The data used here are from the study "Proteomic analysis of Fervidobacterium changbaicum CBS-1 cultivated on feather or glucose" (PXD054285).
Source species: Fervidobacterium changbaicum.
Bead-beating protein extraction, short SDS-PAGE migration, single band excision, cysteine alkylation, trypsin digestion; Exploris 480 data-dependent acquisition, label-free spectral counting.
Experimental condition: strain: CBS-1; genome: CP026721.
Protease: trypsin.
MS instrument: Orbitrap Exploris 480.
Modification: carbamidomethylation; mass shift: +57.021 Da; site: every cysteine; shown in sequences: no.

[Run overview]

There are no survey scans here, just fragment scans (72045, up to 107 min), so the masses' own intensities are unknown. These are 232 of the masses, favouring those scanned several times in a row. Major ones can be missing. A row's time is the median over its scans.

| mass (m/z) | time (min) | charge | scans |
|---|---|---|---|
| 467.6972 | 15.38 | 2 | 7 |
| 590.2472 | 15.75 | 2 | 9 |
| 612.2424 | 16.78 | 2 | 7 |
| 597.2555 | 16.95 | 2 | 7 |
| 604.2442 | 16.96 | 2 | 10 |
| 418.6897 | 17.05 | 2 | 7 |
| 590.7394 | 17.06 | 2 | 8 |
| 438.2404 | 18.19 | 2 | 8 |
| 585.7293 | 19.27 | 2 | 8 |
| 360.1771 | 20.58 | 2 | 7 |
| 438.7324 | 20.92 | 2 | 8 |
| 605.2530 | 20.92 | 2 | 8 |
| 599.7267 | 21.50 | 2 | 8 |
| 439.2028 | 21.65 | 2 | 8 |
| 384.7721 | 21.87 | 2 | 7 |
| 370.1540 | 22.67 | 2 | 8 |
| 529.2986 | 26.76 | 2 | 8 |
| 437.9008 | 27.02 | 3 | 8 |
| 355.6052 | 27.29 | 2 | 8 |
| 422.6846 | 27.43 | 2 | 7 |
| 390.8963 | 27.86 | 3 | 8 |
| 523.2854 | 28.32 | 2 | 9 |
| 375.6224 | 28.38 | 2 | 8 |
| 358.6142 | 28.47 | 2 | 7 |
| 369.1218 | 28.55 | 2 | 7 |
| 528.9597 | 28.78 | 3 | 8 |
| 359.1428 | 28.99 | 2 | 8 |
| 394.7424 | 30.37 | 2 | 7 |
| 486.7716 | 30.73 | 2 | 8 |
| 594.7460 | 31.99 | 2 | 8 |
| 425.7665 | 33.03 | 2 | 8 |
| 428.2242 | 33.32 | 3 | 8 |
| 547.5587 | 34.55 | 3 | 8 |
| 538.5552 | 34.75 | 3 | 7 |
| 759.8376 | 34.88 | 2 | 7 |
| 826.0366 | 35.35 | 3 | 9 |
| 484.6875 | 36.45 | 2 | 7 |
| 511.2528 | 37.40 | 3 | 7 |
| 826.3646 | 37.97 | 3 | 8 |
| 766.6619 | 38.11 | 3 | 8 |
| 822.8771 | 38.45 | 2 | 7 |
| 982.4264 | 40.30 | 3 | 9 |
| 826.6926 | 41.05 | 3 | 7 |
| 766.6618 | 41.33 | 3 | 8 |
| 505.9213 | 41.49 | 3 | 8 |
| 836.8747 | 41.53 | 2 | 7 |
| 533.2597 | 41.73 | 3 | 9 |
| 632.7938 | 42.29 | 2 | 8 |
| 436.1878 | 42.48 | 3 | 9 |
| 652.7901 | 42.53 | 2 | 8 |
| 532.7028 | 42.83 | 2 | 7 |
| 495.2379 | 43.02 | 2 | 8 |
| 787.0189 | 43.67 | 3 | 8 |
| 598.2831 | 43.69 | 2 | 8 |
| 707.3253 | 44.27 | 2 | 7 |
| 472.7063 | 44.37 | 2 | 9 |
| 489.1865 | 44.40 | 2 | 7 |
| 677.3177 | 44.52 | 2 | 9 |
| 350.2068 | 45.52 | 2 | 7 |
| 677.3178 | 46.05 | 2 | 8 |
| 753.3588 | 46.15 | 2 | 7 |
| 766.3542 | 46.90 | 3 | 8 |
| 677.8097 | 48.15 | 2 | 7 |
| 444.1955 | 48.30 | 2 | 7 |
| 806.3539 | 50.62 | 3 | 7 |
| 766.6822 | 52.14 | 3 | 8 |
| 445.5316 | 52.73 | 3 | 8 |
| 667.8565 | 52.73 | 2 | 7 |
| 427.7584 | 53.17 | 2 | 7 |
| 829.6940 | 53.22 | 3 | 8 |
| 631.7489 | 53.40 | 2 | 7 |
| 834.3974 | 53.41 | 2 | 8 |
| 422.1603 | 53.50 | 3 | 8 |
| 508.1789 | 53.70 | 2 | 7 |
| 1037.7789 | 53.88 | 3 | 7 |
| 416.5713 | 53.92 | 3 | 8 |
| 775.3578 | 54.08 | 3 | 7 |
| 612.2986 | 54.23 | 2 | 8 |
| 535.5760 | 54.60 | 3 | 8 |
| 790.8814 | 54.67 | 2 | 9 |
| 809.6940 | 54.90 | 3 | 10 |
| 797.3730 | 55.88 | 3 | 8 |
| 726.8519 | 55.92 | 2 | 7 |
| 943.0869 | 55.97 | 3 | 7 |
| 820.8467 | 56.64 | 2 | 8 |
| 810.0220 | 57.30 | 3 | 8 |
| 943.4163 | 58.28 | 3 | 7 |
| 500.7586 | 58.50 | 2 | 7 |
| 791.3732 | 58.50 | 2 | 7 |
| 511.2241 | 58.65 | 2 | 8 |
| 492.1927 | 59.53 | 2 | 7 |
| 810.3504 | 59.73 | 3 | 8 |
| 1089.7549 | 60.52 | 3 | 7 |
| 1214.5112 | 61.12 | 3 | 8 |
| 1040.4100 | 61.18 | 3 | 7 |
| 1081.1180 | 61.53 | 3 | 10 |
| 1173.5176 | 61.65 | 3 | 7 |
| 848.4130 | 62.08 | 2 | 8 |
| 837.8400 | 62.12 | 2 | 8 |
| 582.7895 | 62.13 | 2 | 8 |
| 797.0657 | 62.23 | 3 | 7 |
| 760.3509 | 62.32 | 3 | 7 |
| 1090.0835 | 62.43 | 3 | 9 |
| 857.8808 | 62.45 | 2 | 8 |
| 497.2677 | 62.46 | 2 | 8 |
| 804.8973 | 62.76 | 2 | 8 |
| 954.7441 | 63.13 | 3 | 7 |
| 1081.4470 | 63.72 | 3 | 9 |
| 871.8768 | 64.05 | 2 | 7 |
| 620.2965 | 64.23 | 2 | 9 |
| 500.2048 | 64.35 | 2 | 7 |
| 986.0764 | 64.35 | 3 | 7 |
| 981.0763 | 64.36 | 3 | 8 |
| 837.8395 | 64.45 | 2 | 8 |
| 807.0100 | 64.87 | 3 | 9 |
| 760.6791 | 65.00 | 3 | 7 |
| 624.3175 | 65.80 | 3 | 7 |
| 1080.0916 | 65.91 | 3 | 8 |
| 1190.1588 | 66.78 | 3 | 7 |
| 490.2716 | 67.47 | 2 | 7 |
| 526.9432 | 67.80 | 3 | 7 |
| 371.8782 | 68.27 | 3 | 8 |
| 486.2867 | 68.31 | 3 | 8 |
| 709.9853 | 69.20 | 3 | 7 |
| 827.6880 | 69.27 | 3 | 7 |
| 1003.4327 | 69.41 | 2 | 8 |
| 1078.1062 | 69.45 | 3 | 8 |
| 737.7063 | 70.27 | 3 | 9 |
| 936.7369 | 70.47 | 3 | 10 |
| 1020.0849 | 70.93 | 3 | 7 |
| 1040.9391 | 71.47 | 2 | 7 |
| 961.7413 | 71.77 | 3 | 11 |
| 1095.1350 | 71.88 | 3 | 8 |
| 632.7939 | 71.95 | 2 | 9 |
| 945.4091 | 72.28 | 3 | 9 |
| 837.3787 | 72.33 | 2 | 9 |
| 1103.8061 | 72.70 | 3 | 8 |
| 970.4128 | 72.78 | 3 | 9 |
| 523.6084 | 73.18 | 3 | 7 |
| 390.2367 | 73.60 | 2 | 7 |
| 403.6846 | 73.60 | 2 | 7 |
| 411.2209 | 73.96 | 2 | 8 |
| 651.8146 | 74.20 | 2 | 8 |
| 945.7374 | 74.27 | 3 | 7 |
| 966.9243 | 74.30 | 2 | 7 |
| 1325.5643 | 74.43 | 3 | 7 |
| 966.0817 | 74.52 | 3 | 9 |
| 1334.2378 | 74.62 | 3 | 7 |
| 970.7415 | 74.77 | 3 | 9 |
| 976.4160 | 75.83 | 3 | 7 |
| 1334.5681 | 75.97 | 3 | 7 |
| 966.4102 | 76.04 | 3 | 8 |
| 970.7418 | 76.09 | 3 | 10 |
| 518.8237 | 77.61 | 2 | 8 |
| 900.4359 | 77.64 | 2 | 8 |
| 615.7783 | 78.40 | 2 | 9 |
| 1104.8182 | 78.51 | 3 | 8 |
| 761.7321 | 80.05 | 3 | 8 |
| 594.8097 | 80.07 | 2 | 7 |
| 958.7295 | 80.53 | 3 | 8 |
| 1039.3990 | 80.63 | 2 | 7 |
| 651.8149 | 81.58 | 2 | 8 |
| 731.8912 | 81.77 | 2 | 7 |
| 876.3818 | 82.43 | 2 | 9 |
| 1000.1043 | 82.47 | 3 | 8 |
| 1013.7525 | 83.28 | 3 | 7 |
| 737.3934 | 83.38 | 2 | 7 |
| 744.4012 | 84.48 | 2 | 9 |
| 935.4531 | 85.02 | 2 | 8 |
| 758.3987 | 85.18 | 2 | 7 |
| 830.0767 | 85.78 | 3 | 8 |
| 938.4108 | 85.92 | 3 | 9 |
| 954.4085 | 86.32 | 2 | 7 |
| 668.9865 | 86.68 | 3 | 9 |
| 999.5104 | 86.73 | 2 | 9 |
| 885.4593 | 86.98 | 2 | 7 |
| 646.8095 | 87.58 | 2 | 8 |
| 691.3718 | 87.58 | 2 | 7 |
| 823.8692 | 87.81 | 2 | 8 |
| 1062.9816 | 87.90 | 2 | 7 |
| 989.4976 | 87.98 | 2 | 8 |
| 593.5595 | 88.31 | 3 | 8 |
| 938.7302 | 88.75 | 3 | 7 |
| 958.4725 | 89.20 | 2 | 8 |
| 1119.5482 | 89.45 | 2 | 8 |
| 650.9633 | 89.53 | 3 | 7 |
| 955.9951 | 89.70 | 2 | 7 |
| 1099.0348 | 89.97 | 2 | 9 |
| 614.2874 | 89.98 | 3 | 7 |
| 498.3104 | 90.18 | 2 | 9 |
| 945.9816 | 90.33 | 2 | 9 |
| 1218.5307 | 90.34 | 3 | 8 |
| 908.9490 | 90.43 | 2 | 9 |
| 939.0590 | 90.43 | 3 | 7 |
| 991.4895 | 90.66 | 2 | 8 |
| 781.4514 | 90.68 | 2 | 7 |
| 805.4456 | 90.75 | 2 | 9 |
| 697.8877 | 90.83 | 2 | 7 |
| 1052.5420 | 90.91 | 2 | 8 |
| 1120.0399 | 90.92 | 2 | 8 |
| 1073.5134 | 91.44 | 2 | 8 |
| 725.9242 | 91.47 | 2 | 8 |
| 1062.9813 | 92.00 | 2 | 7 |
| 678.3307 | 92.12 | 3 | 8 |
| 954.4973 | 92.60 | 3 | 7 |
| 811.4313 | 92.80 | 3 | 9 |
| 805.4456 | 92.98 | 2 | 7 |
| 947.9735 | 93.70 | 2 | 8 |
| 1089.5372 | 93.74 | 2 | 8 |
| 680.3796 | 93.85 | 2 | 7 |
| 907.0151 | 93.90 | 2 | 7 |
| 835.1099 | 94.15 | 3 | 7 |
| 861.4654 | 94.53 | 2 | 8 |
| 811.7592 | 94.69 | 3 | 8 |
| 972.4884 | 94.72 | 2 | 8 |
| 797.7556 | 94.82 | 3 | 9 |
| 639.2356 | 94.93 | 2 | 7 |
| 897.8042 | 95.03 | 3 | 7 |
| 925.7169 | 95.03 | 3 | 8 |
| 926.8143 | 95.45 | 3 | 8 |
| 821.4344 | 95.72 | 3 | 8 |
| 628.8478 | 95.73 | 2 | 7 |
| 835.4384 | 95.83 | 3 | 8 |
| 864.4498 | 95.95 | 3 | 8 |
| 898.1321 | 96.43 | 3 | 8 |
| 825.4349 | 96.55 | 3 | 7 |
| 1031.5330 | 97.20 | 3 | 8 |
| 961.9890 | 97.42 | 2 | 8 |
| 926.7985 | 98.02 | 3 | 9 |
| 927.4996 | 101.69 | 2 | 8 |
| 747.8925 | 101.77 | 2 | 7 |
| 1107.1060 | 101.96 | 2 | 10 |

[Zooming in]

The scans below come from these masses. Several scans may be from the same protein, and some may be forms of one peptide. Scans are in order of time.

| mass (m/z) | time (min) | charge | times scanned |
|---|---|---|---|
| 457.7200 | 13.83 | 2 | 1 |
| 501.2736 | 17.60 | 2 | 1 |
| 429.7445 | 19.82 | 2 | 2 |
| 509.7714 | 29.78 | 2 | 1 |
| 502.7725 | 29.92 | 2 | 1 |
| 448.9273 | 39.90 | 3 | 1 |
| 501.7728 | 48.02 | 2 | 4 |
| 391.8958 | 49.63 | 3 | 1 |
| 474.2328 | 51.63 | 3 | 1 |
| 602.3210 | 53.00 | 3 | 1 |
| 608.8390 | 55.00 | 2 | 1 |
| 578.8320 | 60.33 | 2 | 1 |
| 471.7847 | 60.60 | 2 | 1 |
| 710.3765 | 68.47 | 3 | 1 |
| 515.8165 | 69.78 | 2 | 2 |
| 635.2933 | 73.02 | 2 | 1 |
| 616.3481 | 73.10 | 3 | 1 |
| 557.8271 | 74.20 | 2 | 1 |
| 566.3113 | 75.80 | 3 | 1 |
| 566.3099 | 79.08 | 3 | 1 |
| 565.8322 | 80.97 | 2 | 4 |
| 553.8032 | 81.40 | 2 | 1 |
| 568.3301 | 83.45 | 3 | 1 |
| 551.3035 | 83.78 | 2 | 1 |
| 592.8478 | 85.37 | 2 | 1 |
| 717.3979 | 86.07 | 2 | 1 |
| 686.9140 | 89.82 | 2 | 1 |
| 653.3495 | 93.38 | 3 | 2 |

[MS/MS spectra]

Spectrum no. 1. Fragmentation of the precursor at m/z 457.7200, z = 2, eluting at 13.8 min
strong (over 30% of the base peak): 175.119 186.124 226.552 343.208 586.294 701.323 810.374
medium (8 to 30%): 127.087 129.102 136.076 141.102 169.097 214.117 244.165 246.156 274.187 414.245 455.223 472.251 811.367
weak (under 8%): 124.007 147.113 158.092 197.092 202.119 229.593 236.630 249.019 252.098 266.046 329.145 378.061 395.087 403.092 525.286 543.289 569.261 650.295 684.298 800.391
Fragment annotation: 175.119 = y1 +R; 246.156 = y2 +A; 472.251 = y4 +PE; 236.630 = y4²⁺; 586.294 = y5 +N; 701.323 = y6 +D; 800.391 = y7 +V; 214.117 = b2 +NV; 329.145 = b3 +D; 158.092 = y1-NH3; 455.223 = y4-NH3; 569.261 = y5-NH3; 684.298 = y6-NH3; 197.092 = b2-NH3; 186.124 = a2
Best hit: NVDNPEAR - high, 99%

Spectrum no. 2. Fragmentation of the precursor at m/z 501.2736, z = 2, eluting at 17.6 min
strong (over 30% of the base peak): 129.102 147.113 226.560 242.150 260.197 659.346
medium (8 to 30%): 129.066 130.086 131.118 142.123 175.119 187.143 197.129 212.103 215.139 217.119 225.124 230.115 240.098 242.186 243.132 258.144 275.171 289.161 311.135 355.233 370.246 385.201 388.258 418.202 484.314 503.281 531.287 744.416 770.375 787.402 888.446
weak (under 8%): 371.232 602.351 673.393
Fragment annotation: 175.119 = y1 +R; 289.161 = y2 +N; 418.202 = y3 +E; 531.287 = y4 +I; 659.346 = y5 +Q; 787.402 = y6 +Q; 888.446 = y7 +T; 215.139 = b2 +LT; 770.375 = y6-NH3; 385.201 = y6-H2O²⁺; 197.129 = b2-H2O; 187.143 = a2
Best hit: LTQQIENR - high, 99%

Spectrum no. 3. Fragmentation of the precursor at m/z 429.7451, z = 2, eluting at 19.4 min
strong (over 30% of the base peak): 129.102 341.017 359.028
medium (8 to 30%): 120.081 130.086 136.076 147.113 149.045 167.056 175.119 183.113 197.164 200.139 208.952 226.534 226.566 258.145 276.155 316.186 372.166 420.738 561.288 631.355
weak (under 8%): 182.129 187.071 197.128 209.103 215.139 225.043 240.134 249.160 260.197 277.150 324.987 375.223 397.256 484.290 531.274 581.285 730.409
Fragment annotation: -
Best hit: no reliable match

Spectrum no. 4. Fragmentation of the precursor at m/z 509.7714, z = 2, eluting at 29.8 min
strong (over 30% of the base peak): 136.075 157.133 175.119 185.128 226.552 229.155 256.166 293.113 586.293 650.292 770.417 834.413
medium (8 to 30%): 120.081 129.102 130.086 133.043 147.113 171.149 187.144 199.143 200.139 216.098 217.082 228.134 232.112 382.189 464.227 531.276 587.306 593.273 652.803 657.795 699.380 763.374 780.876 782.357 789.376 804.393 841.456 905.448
Fragment annotation: 175.119 = y1 +R; 464.227 = y4 +M[+15.9949]AA; 593.273 = y5 +E; 650.292 = y6 +G; 763.374 = y7 +L; 382.189 = y7²⁺; 834.413 = y8 +A; 905.448 = y9 +A; 185.128 = b2 +LA; 256.166 = b3 +A; 586.293 = y6-CH4SO; 699.380 = y7-CH4SO; 770.417 = y8-CH4SO; 841.456 = y9-CH4SO; 157.133 = a2
Best hit: LAALGEM[+15.9949]AAR - high, 99%

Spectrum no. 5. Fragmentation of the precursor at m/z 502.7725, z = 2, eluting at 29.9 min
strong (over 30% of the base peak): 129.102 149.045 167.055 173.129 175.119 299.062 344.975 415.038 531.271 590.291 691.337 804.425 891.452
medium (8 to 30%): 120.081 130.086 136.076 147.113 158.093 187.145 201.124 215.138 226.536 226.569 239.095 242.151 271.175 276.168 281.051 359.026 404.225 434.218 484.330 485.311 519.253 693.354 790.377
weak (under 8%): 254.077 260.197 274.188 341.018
Fragment annotation: 175.119 = y1 +R; 276.168 = y2 +T; 404.225 = y3 +Q; 519.253 = y4 +D; 590.291 = y5 +A; 691.337 = y6 +T; 804.425 = y7 +I; 891.452 = y8 +S; 201.124 = b2 +LS; 158.093 = y1-NH3; 173.129 = a2
Best hit: LSITADQTR - high, 99%

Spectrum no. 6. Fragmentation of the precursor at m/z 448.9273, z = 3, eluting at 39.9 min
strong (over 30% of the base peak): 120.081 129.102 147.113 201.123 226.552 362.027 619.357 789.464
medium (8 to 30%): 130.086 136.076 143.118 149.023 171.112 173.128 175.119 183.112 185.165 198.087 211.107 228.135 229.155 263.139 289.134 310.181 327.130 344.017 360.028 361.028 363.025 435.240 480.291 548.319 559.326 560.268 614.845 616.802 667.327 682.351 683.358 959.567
Fragment annotation: 147.113 = y1 +K; 435.240 = y3 +CK; 548.319 = y4 +I; 619.357 = y5 +A; 310.181 = y5²⁺; 789.464 = y7 +GL; 959.567 = y9 +GL; 480.291 = y9²⁺; 559.326 = y11²⁺ +GT; 228.135 = b2 +VQ; 129.102 = y1-H2O; 130.086 = y1-NH3; 614.845 = y12-NH3²⁺; 211.107 = b2-NH3
Best hit: VQGTGLGLAICKK - high, 99%

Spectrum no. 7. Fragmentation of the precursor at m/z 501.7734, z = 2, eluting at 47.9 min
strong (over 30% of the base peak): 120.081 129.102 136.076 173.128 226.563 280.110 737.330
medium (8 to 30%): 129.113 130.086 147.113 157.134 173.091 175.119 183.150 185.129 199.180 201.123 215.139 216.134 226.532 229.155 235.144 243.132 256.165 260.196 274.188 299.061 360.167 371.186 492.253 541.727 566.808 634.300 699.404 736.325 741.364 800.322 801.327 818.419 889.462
Relative to scan 4, this peptide measures about 16.00 Da lighter. The peaks in common include that scan's b2, b3 and y1. Moved by the same mass: scan 4's y6 to 634.300, y8 to 818.419, y9 to 889.462.
Fragment annotation: 175.119 = y1 +R; 634.300 = y6; 818.419 = y8 +AL; 889.462 = y9 +A; 185.129 = b2 +LA; 256.165 = b3 +A; 157.134 = a2; 129.113 = R immonium
Best hit: LAALGEMAAR - fairly high, 90%

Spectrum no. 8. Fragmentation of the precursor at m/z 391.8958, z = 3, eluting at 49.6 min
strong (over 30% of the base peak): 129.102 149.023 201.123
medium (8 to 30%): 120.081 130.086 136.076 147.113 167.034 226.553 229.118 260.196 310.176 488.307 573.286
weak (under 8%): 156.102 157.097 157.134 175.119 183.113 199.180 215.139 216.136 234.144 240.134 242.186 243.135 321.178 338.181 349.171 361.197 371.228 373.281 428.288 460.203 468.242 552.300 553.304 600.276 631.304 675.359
Fragment annotation: 147.113 = y1 +K; 260.196 = y2 +L; 373.281 = y3 +I; 488.307 = y4 +D; 242.186 = b2 +IK; 371.228 = b3 +E; 573.286 = b5 +SD; 129.102 = y1-H2O; 130.086 = y1-NH3
Best hit: IKESDIDILK - high, 99%

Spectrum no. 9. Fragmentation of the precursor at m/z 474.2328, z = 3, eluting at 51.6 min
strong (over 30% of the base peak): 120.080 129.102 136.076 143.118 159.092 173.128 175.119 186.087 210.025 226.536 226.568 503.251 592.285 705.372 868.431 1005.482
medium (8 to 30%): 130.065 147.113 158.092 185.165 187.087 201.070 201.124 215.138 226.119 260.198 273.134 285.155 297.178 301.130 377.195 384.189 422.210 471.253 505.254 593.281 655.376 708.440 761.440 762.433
Fragment annotation: 175.119 = y1 +R; 377.195 = y3 +AM; 505.254 = y4 +Q; 592.285 = y5 +S; 705.372 = y6 +I; 868.431 = y7 +Y; 1005.482 = y8 +H; 503.251 = y8²⁺; 158.092 = y1-NH3; 285.155 = NAV internal; 422.210 = NAVH internal; 136.076 = Y immonium
Best hit: MNAVHYISQAMR - high, 99%

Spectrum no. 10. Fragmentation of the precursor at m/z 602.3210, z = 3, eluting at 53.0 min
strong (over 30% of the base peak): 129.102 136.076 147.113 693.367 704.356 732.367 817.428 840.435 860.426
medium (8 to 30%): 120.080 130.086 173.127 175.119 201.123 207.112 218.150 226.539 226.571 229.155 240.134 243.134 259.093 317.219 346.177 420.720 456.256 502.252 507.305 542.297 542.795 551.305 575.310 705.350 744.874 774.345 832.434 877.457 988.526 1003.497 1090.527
Fragment annotation: 147.113 = y1 +K; 218.150 = y2 +A; 317.219 = y3 +V; 575.310 = y5 +EE; 817.428 = y7 +LE; 456.256 = b4; 732.367 = b6 +FE; 860.426 = b7 +Q; 988.526 = b8 +K; 551.305 = b9²⁺ +L; 744.874 = b12²⁺ +EEE; 129.102 = y1-H2O; 130.086 = y1-NH3; 201.123 = y2-NH3; 542.297 = b9-H2O²⁺; 542.795 = b9-NH3²⁺; 832.434 = a7; 243.134 = IE internal; 259.093 = EE internal; 120.080 = F immonium
Best hit: GRIEFEQKLEEEVAK - high, 99%

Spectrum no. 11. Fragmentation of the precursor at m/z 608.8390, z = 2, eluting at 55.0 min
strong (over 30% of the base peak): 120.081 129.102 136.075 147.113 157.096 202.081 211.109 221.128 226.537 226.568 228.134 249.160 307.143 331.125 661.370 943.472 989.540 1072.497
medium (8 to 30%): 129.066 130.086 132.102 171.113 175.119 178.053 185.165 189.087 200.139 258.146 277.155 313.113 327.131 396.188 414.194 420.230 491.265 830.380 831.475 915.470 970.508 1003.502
Relative to scan 6, the neutral mass is about 128.10 Da lighter. Shared peaks include scan 6's b2 and y1. Moved by the same mass: scan 6's y3 to 307.143 (y2 here), y4 to 420.230 (y3 here), y5 to 491.265 (y4 here), y7 to 661.370 (y6 here), y9 to 831.475 (y8 here).
Fragment annotation: 147.113 = y1 +K; 307.143 = y2 +C; 420.230 = y3 +I; 491.265 = y4 +A; 661.370 = y6 +GL; 831.475 = y8 +GL; 989.540 = y10 +GT; 228.134 = b2 +VQ; 129.102 = y1-H2O; 130.086 = y1-NH3; 211.109 = b2-NH3; 200.139 = a2
Best hit: VQGTGLGLAICK - high, 99%

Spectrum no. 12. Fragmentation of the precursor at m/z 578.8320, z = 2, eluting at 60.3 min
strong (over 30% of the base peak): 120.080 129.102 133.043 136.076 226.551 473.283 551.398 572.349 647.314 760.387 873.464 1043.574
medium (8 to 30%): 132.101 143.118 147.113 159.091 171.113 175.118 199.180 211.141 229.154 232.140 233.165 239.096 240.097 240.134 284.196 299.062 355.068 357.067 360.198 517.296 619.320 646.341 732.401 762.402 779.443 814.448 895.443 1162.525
Fragment annotation: 147.113 = y1 +K; 517.296 = y4 +QEL; 646.341 = y5 +E; 760.387 = y6 +N; 873.464 = y7 +L; 1043.574 = y9 +GI; 171.113 = b2 +LG; 284.196 = b3 +I; 129.102 = y1-H2O; 143.118 = a2
Best hit: LGILNEQELK - high, 99%

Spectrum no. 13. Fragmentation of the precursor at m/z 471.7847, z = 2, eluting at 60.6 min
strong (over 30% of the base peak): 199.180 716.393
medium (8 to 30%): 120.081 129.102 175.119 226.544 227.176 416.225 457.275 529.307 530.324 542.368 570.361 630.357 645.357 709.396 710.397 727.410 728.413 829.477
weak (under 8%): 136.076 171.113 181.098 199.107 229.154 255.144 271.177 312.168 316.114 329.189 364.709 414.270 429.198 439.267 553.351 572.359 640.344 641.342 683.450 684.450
Fragment annotation: 175.119 = y1 +R; 530.324 = y4 +EIL; 645.357 = y5 +D; 716.393 = y6 +A; 829.477 = y7 +I; 227.176 = b2 +II; 271.177 = y2-NH3; 199.180 = a2; 316.114 = ADE internal; 429.198 = IADE internal
Best hit: IIADEILR - fairly high, 85%; LIADILER - very low, 5%
Another precursor seems to contribute: KGGTLILPTLSGPR, 3+, precursor 470.62. Ions: 416.225 = y4; 457.275 = b5; 529.307 = y5; 570.361 = b6; 630.357 = y6; 727.410 = y7

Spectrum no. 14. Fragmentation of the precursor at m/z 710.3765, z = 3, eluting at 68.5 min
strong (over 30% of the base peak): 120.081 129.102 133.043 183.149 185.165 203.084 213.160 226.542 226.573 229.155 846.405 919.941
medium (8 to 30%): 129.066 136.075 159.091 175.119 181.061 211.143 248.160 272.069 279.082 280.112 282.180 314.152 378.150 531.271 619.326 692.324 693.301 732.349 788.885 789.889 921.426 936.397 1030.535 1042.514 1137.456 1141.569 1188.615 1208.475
Fragment annotation: 1030.535 = y9; 1188.615 = y11 +GT; 213.160 = b2 +IV; 129.102 = y1-H2O; 185.165 = a2; 159.091 = W immonium
Best hit: IVLSVWNEGTPIDKETAEK - low, 60%

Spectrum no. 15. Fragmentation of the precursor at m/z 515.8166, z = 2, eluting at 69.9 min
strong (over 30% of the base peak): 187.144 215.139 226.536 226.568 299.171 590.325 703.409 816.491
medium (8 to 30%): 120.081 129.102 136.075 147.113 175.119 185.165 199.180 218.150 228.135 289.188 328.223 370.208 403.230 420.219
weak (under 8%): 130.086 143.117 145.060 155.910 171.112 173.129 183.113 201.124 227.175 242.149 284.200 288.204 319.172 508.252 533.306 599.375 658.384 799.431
Fragment annotation: 175.119 = y1 +R; 319.172 = y3 +SG; 420.219 = y4 +T; 533.306 = y5 +L; 590.325 = y6 +G; 703.409 = y7 +L; 816.491 = y8 +L; 215.139 = b2 +TL; 328.223 = b3 +L; 187.144 = a2; 143.117 = LG-CO internal; 145.060 = SG internal; 171.112 = LG internal; 199.180 = LL-CO internal; 227.175 = LL internal
Best hit: TLLLGLTSGR - high, 99%

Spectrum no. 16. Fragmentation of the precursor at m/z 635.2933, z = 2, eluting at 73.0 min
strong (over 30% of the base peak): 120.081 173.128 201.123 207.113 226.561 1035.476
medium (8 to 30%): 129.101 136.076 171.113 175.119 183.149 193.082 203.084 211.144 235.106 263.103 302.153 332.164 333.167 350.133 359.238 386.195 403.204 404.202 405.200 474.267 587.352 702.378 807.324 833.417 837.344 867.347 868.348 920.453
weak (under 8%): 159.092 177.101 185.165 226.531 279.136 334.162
Fragment annotation: 175.119 = y1 +R; 359.238 = y3 +LA; 474.267 = y4 +D; 587.352 = y5 +L; 702.378 = y6 +D; 833.417 = y7 +M; 920.453 = y8 +S; 1035.476 = y9 +D; 235.106 = b2 +SF; 350.133 = b3 +D; 207.113 = a2; 263.103 = FD internal; 120.081 = F immonium
Best hit: SFDSMDLDLAR - high, 99%

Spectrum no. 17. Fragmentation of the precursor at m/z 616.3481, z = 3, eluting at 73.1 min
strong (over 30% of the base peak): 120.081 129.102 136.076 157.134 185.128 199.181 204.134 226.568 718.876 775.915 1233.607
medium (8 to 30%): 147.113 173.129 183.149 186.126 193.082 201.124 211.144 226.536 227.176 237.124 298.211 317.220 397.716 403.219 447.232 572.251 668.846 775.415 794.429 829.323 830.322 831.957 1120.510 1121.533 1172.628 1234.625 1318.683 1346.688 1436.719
Fragment annotation: 147.113 = y1 +K; 204.134 = y2 +G; 317.220 = y3 +I; 1172.628 = y10; 718.876 = y12²⁺ +TY; 775.415 = y13²⁺ +L; 831.957 = y14²⁺ +L; 185.128 = b2 +AL; 298.211 = b3 +L; 129.102 = y1-H2O; 157.134 = a2; 199.181 = LL-CO internal; 227.176 = LL internal; 136.076 = Y immonium; 775.915 = y13²⁺ isotope
Best hit: ALLLTYDEQRDVLIGK - high, 99%

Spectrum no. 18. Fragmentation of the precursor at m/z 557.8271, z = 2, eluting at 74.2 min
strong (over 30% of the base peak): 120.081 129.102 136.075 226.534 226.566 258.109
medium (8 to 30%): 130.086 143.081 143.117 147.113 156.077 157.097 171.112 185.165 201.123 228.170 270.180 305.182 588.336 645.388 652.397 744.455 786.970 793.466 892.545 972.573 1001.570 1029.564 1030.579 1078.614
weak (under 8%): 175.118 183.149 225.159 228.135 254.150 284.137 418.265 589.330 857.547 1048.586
Fragment annotation: 147.113 = y1 +K; 305.182 = y3 +GT; 418.265 = y4 +L; 645.388 = y6 +NL; 744.455 = y7 +V; 857.547 = y8 +L; 972.573 = y9 +D; 143.081 = b2 +AA; 258.109 = b3 +D; 129.102 = y1-H2O; 130.086 = y1-NH3
Best hit: AADLVNLLGTK - high, 99%

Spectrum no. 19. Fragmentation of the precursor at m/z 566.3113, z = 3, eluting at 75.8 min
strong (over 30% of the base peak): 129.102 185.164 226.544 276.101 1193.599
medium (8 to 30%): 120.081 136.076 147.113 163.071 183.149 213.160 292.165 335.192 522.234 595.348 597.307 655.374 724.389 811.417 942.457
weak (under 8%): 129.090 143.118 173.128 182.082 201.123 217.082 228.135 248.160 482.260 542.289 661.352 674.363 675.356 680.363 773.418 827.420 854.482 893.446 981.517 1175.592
Fragment annotation: 147.113 = y1 +K; 248.160 = y2 +T; 335.192 = y3 +S; 482.260 = y4 +F; 595.348 = y5 +L; 724.389 = y6 +E; 811.417 = y7 +S; 981.517 = y9 +GL; 1193.599 = y11 +PD; 597.307 = y11²⁺; 661.352 = y12²⁺ +K; 213.160 = b2 +IV; 773.418 = b7; 129.102 = y1-H2O; 1175.592 = y11-H2O; 185.164 = a2; 173.128 = LS-CO internal; 201.123 = LS internal; 217.082 = SE internal; 292.165 = YK internal; 120.081 = F immonium; 136.076 = Y immonium
Best hit: IVYKPDGLSELFSTK - high, 99%
Another precursor seems to contribute: GEKVQLVDFGTFEVK, 3+, precursor 565.97. Ions: 542.289 = b5; 655.374 = b6; 680.363 = y6; 942.457 = y8

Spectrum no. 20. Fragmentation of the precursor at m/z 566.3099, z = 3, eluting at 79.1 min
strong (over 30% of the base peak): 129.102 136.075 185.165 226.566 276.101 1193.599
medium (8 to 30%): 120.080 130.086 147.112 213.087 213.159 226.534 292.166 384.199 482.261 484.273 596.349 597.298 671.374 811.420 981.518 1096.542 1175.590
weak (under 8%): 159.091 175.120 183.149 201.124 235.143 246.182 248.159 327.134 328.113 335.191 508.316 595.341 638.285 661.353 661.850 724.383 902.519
Same precursor as scan 19, but 3 min later. The peaks in common include scan 19's y4, y5, y6, y7, y9, y11, y11²⁺ and y12²⁺.
Fragment annotation: 147.112 = y1 +K; 248.159 = y2 +T; 335.191 = y3 +S; 482.261 = y4 +F; 595.341 = y5 +L; 724.383 = y6 +E; 811.420 = y7 +S; 981.518 = y9 +GL; 1096.542 = y10 +D; 1193.599 = y11 +P; 597.298 = y11²⁺; 661.353 = y12²⁺ +K; 213.159 = b2 +IV; 129.102 = y1-H2O; 130.086 = y1-NH3; 159.091 = y3-H2O²⁺; 1175.590 = y11-H2O; 185.165 = a2; 201.124 = LS internal; 213.087 = PD internal; 292.166 = YK internal; 120.080 = F immonium; 136.075 = Y immonium; 661.850 = y12²⁺ isotope
Best hit: IVYKPDGLSELFSTK - high, 99%

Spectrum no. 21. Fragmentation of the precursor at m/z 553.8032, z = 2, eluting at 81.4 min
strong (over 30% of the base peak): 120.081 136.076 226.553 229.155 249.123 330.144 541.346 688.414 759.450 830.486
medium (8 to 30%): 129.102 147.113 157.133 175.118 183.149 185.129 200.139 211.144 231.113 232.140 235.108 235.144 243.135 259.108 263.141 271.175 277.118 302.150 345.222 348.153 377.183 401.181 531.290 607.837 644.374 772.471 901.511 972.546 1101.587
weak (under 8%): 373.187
Fragment annotation: 175.118 = y1 +R; 232.140 = y2 +G; 541.346 = y5 +PLV; 271.175 = y5²⁺; 688.414 = y6 +F; 759.450 = y7 +A; 830.486 = y8 +A; 277.118 = b2 +EF; 348.153 = b3 +A; 259.108 = b2-H2O; 330.144 = b3-H2O; 401.181 = b4-H2O; 249.123 = a2; 183.149 = PL-CO internal; 211.144 = PL internal; 120.081 = F immonium
Best hit: EFAAFPLVGR - high, 99%
Another precursor seems to contribute: IAYVLEAEKLADAVR, 3+, precursor 554.31. Ions: 185.129 = b2; 345.222 = y3; 531.290 = y5; 644.374 = y6; 772.471 = y7; 901.511 = y8; 972.546 = y9; 1101.587 = y10

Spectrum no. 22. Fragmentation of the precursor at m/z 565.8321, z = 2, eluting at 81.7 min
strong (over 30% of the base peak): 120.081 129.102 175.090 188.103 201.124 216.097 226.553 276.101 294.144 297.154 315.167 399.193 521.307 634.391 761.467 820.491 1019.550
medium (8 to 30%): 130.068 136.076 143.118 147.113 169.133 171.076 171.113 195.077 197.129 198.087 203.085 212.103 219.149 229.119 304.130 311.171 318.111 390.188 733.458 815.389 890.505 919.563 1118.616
Fragment annotation: 147.113 = y1 +K; 521.307 = y5; 634.391 = y6 +L; 733.458 = y7 +V; 820.491 = y8 +S; 919.563 = y9 +V; 212.103 = b2 +NP; 311.171 = b3 +V; 129.102 = y1-H2O; 195.077 = b2-NH3; 294.144 = b3-NH3; 120.081 = F immonium
Best hit: NPVSVLGGFIK - high, 99%

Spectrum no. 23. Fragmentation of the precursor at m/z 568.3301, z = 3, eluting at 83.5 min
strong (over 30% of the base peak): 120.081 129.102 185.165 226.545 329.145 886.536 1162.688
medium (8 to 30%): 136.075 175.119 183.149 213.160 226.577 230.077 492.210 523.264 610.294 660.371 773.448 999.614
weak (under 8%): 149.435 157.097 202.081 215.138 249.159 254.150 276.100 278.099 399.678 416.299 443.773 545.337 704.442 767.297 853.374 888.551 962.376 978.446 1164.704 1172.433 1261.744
Fragment annotation: 175.119 = y1 +R; 416.299 = y3 +KI; 545.337 = y4 +E; 660.371 = y5 +D; 773.448 = y6 +L; 886.536 = y7 +L; 443.773 = y7²⁺; 999.614 = y8 +I; 1162.688 = y9 +Y; 1261.744 = y10 +V; 213.160 = b2 +LV; 185.165 = a2; 202.081 = ND-CO internal; 230.077 = ND internal; 329.145 = VND internal; 492.210 = NDVY internal; 136.075 = Y immonium
Best hit: LVNDVYILLDEKIR - high, 99%

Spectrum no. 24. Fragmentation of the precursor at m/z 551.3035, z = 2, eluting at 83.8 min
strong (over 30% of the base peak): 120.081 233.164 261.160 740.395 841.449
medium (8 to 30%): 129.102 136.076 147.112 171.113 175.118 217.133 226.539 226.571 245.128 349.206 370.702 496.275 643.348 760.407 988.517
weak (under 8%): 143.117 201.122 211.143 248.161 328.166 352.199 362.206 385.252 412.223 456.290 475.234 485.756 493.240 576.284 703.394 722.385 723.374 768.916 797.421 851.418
Fragment annotation: 147.112 = y1 +K; 248.161 = y2 +T; 349.206 = y3 +T; 496.275 = y4 +F; 643.348 = y5 +F; 740.395 = y6 +P; 370.702 = y6²⁺; 841.449 = y7 +T; 988.517 = y8 +F; 261.160 = b2 +LF; 362.206 = b3 +T; 129.102 = y1-H2O; 722.385 = y6-H2O; 723.374 = y6-NH3; 412.223 = y7-H2O²⁺; 485.756 = y8-H2O²⁺; 233.164 = a2; 217.133 = PF-CO internal; 245.128 = PF internal; 120.081 = F immonium
Best hit: LFTPFFTTK - high, 99%

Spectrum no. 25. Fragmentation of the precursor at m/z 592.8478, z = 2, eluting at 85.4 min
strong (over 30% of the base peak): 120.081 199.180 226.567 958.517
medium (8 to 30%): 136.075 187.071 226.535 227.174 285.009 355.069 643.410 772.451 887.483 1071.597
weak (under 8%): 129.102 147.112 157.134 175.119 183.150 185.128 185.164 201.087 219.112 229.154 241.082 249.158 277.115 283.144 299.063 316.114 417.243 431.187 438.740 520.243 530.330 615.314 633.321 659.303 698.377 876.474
Against scan 13, this peptide measures about 242.13 Da heavier. Shared peaks include that scan's b2. Shifted by that mass: that scan's y1 to 417.243 (y3 here), y4 to 772.451 (y6 here), y5 to 887.483 (y7 here), y6 to 958.517 (y8 here), y7 to 1071.597 (y9 here).
Fragment annotation: 417.243 = y3 +RLE; 530.330 = y4 +L; 643.410 = y5 +I; 772.451 = y6 +E; 887.483 = y7 +D; 958.517 = y8 +A; 1071.597 = y9 +I; 227.174 = b2 +II; 199.180 = a2; 157.134 = IA-CO internal; 185.128 = IA internal; 187.071 = AD internal; 316.114 = ADE internal
Best hit: IIADEILRLE - high, 99%

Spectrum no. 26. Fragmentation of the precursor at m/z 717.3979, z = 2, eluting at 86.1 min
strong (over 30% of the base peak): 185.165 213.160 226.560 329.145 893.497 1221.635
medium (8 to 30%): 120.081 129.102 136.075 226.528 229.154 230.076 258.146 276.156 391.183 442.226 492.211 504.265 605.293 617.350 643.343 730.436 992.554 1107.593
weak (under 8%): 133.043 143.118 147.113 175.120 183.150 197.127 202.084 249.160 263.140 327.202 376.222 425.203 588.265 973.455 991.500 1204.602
Compared with scan 23, the neutral mass is about 269.19 Da lighter. Recurring here: scan 23's b2. Shifted by that mass: that scan's y3 to 147.113 (y1 here), y4 to 276.156 (y2 here), y5 to 391.183 (y3 here), y6 to 504.265 (y4 here), y7 to 617.350 (y5 here).
Fragment annotation: 147.113 = y1 +K; 276.156 = y2 +E; 391.183 = y3 +D; 504.265 = y4 +L; 617.350 = y5 +L; 730.436 = y6 +I; 893.497 = y7 +Y; 1107.593 = y9 +DV; 1221.635 = y10 +N; 213.160 = b2 +LV; 327.202 = b3 +N; 442.226 = b4 +D; 129.102 = y1-H2O; 258.146 = y2-H2O; 1204.602 = y10-NH3; 425.203 = b4-NH3; 185.165 = a2; 202.084 = ND-CO internal; 230.076 = ND internal; 263.140 = VY internal; 329.145 = VND internal; 376.222 = VYI internal; 492.211 = NDVY internal; 136.075 = Y immonium
Best hit: LVNDVYILLDEK - high, 99%

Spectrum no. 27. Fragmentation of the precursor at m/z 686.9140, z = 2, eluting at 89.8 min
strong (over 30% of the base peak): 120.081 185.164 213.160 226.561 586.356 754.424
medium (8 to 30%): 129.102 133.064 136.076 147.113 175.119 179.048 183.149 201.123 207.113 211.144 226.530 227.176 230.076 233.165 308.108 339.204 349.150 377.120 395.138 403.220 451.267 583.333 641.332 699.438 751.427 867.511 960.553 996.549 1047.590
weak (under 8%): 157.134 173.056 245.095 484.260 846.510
Fragment annotation: 147.113 = y1 +K; 586.356 = y5; 699.438 = y6 +L; 846.510 = y7 +F; 960.553 = y8 +N; 1047.590 = y9 +S; 213.160 = b2 +VL; 129.102 = y1-H2O; 185.164 = a2; 339.204 = PLQ internal; 349.150 = SNF internal; 120.081 = F immonium
Best hit: VLISNFLPLQTK - high, 99%

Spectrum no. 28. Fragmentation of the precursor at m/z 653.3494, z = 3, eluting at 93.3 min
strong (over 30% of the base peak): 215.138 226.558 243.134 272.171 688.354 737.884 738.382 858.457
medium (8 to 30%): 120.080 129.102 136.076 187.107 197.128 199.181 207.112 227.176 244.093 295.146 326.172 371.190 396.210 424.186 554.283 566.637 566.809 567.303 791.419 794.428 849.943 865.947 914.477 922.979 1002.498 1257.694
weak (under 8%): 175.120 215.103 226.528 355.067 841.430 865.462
Fragment annotation: 175.120 = y1 +R; 272.171 = y2 +P; 791.419 = y6; 396.210 = y6²⁺; 566.809 = y9²⁺ +ILD; 688.354 = y11²⁺ +NE; 737.884 = y12²⁺ +V; 794.428 = y13²⁺ +I; 858.457 = y14²⁺ +Q; 922.979 = y15²⁺ +E; 243.134 = b2 +LE; 371.190 = b3 +Q; 1002.498 = y8-NH3; 849.943 = y14-NH3²⁺; 215.138 = a2; 199.181 = IL-CO internal; 227.176 = IL internal; 244.093 = NE internal; 120.080 = F immonium; 738.382 = y12²⁺ isotope
Best hit: LEQIVNEILDFSREPR - high, 99%

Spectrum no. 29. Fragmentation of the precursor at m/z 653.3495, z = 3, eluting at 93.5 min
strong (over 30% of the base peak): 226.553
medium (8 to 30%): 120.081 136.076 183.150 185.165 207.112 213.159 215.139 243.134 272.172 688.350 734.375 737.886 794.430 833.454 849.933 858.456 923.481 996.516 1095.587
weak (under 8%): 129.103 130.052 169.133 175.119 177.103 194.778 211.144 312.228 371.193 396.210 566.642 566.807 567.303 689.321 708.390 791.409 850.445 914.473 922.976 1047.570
Same precursor as scan 28 and at about the same time. Shared peaks include that scan's y6, y6²⁺, y9²⁺, y11²⁺, y12²⁺, y13²⁺, y14²⁺ and y15²⁺.
Fragment annotation: 175.119 = y1 +R; 272.172 = y2 +P; 791.409 = y6; 396.210 = y6²⁺; 566.807 = y9²⁺ +ILD; 688.350 = y11²⁺ +NE; 737.886 = y12²⁺ +V; 794.430 = y13²⁺ +I; 858.456 = y14²⁺ +Q; 922.976 = y15²⁺ +E; 243.134 = b2 +LE; 371.193 = b3 +Q; 849.933 = y14-NH3²⁺; 914.473 = y15-NH3²⁺; 215.139 = a2; 120.081 = F immonium; 923.481 = y15²⁺ isotope
Best hit: LEQIVNEILDFSREPR - high, 99%

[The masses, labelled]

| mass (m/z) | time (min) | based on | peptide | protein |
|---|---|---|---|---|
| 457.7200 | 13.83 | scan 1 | NVDNPEAR | histidine kinase (A0ABX5QST4) |
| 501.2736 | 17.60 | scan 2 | LTQQIENR | histidine kinase (A0ABX5QST4) |
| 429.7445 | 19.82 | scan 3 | unassigned | - |
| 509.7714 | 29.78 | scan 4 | LAALGEM[+15.9949]AAR | histidine kinase (A0ABX5QST4) |
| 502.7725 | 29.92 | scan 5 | LSITADQTR | tRNA threonylcarbamoyladenosine biosynthesis protein TsaE (A0ABX5QTL4) |
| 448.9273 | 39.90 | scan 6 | VQGTGLGLAICKK | histidine kinase (A0ABX5QST4) |
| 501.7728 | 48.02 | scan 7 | LAALGEMAAR | histidine kinase (A0ABX5QST4) |
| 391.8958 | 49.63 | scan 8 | IKESDIDILK | histidine kinase (A0ABX5QST4) |
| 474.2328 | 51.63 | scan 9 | MNAVHYISQAMR | histidine kinase (A0ABX5QST4) |
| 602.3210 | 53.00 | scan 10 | GRIEFEQKLEEEVAK | histidine kinase (A0ABX5QST4) |
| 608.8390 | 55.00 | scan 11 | VQGTGLGLAICK | histidine kinase (A0ABX5QST4) |
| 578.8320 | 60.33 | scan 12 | LGILNEQELK | tRNA threonylcarbamoyladenosine biosynthesis protein TsaE (A0ABX5QTL4) |
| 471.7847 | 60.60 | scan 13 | IIADEILR | histidine kinase (A0ABX5QST4) |
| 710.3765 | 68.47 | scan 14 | IVLSVWNEGTPIDKETAEK (uncertain) | histidine kinase (A0ABX5QST4), if the peptide is right |
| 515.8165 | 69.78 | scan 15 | TLLLGLTSGR | histidine kinase (A0ABX5QST4) |
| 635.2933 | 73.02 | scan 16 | SFDSMDLDLAR | histidine kinase (A0ABX5QST4) |
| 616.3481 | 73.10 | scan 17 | ALLLTYDEQRDVLIGK | histidine kinase (A0ABX5QST4) |
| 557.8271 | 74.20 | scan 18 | AADLVNLLGTK | histidine kinase (A0ABX5QST4) |
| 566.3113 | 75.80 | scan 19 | IVYKPDGLSELFSTK | histidine kinase (A0ABX5QST4) |
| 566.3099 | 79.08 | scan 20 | IVYKPDGLSELFSTK | histidine kinase (A0ABX5QST4) |
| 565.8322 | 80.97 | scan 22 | NPVSVLGGFIK | histidine kinase (A0ABX5QST4) |
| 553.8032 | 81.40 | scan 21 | EFAAFPLVGR | histidine kinase (A0ABX5QST4) |
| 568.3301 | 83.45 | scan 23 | LVNDVYILLDEKIR | histidine kinase (A0ABX5QST4) |
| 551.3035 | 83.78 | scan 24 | LFTPFFTTK | histidine kinase (A0ABX5QST4) |
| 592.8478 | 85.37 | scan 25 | IIADEILRLE | histidine kinase (A0ABX5QST4) |
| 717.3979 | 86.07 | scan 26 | LVNDVYILLDEK | histidine kinase (A0ABX5QST4) |
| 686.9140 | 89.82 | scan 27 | VLISNFLPLQTK | histidine kinase (A0ABX5QST4) |
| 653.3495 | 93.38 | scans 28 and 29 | LEQIVNEILDFSREPR | histidine kinase (A0ABX5QST4) |

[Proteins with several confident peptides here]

- Scans 1, 2, 4, 6, 7, 8, 9, 10, 11, 13, 15, 16, 17, 18, 19, 20, 21, 22, 23, 24, 25, 26, 27, 28 and 29: 22 peptides of histidine kinase (CBS1_05110, A0ABX5QST4). These scans cover residues 53-64, 235-249, 279-289, 300-314, 336-347, 358-367, 374-389, 433-440, 474-494, 512-521, 685-694, 701-711, 716-723, 729-752, 764-777 and 852-873 of its 910 residues. Scan 14 may belong here too.
- Scans 5 and 12: 2 peptides of tRNA threonylcarbamoyladenosine biosynthesis protein TsaE (CBS1_09170, A0ABX5QTL4). These scans cover residues 11-20 and 141-149 of its 160 residues.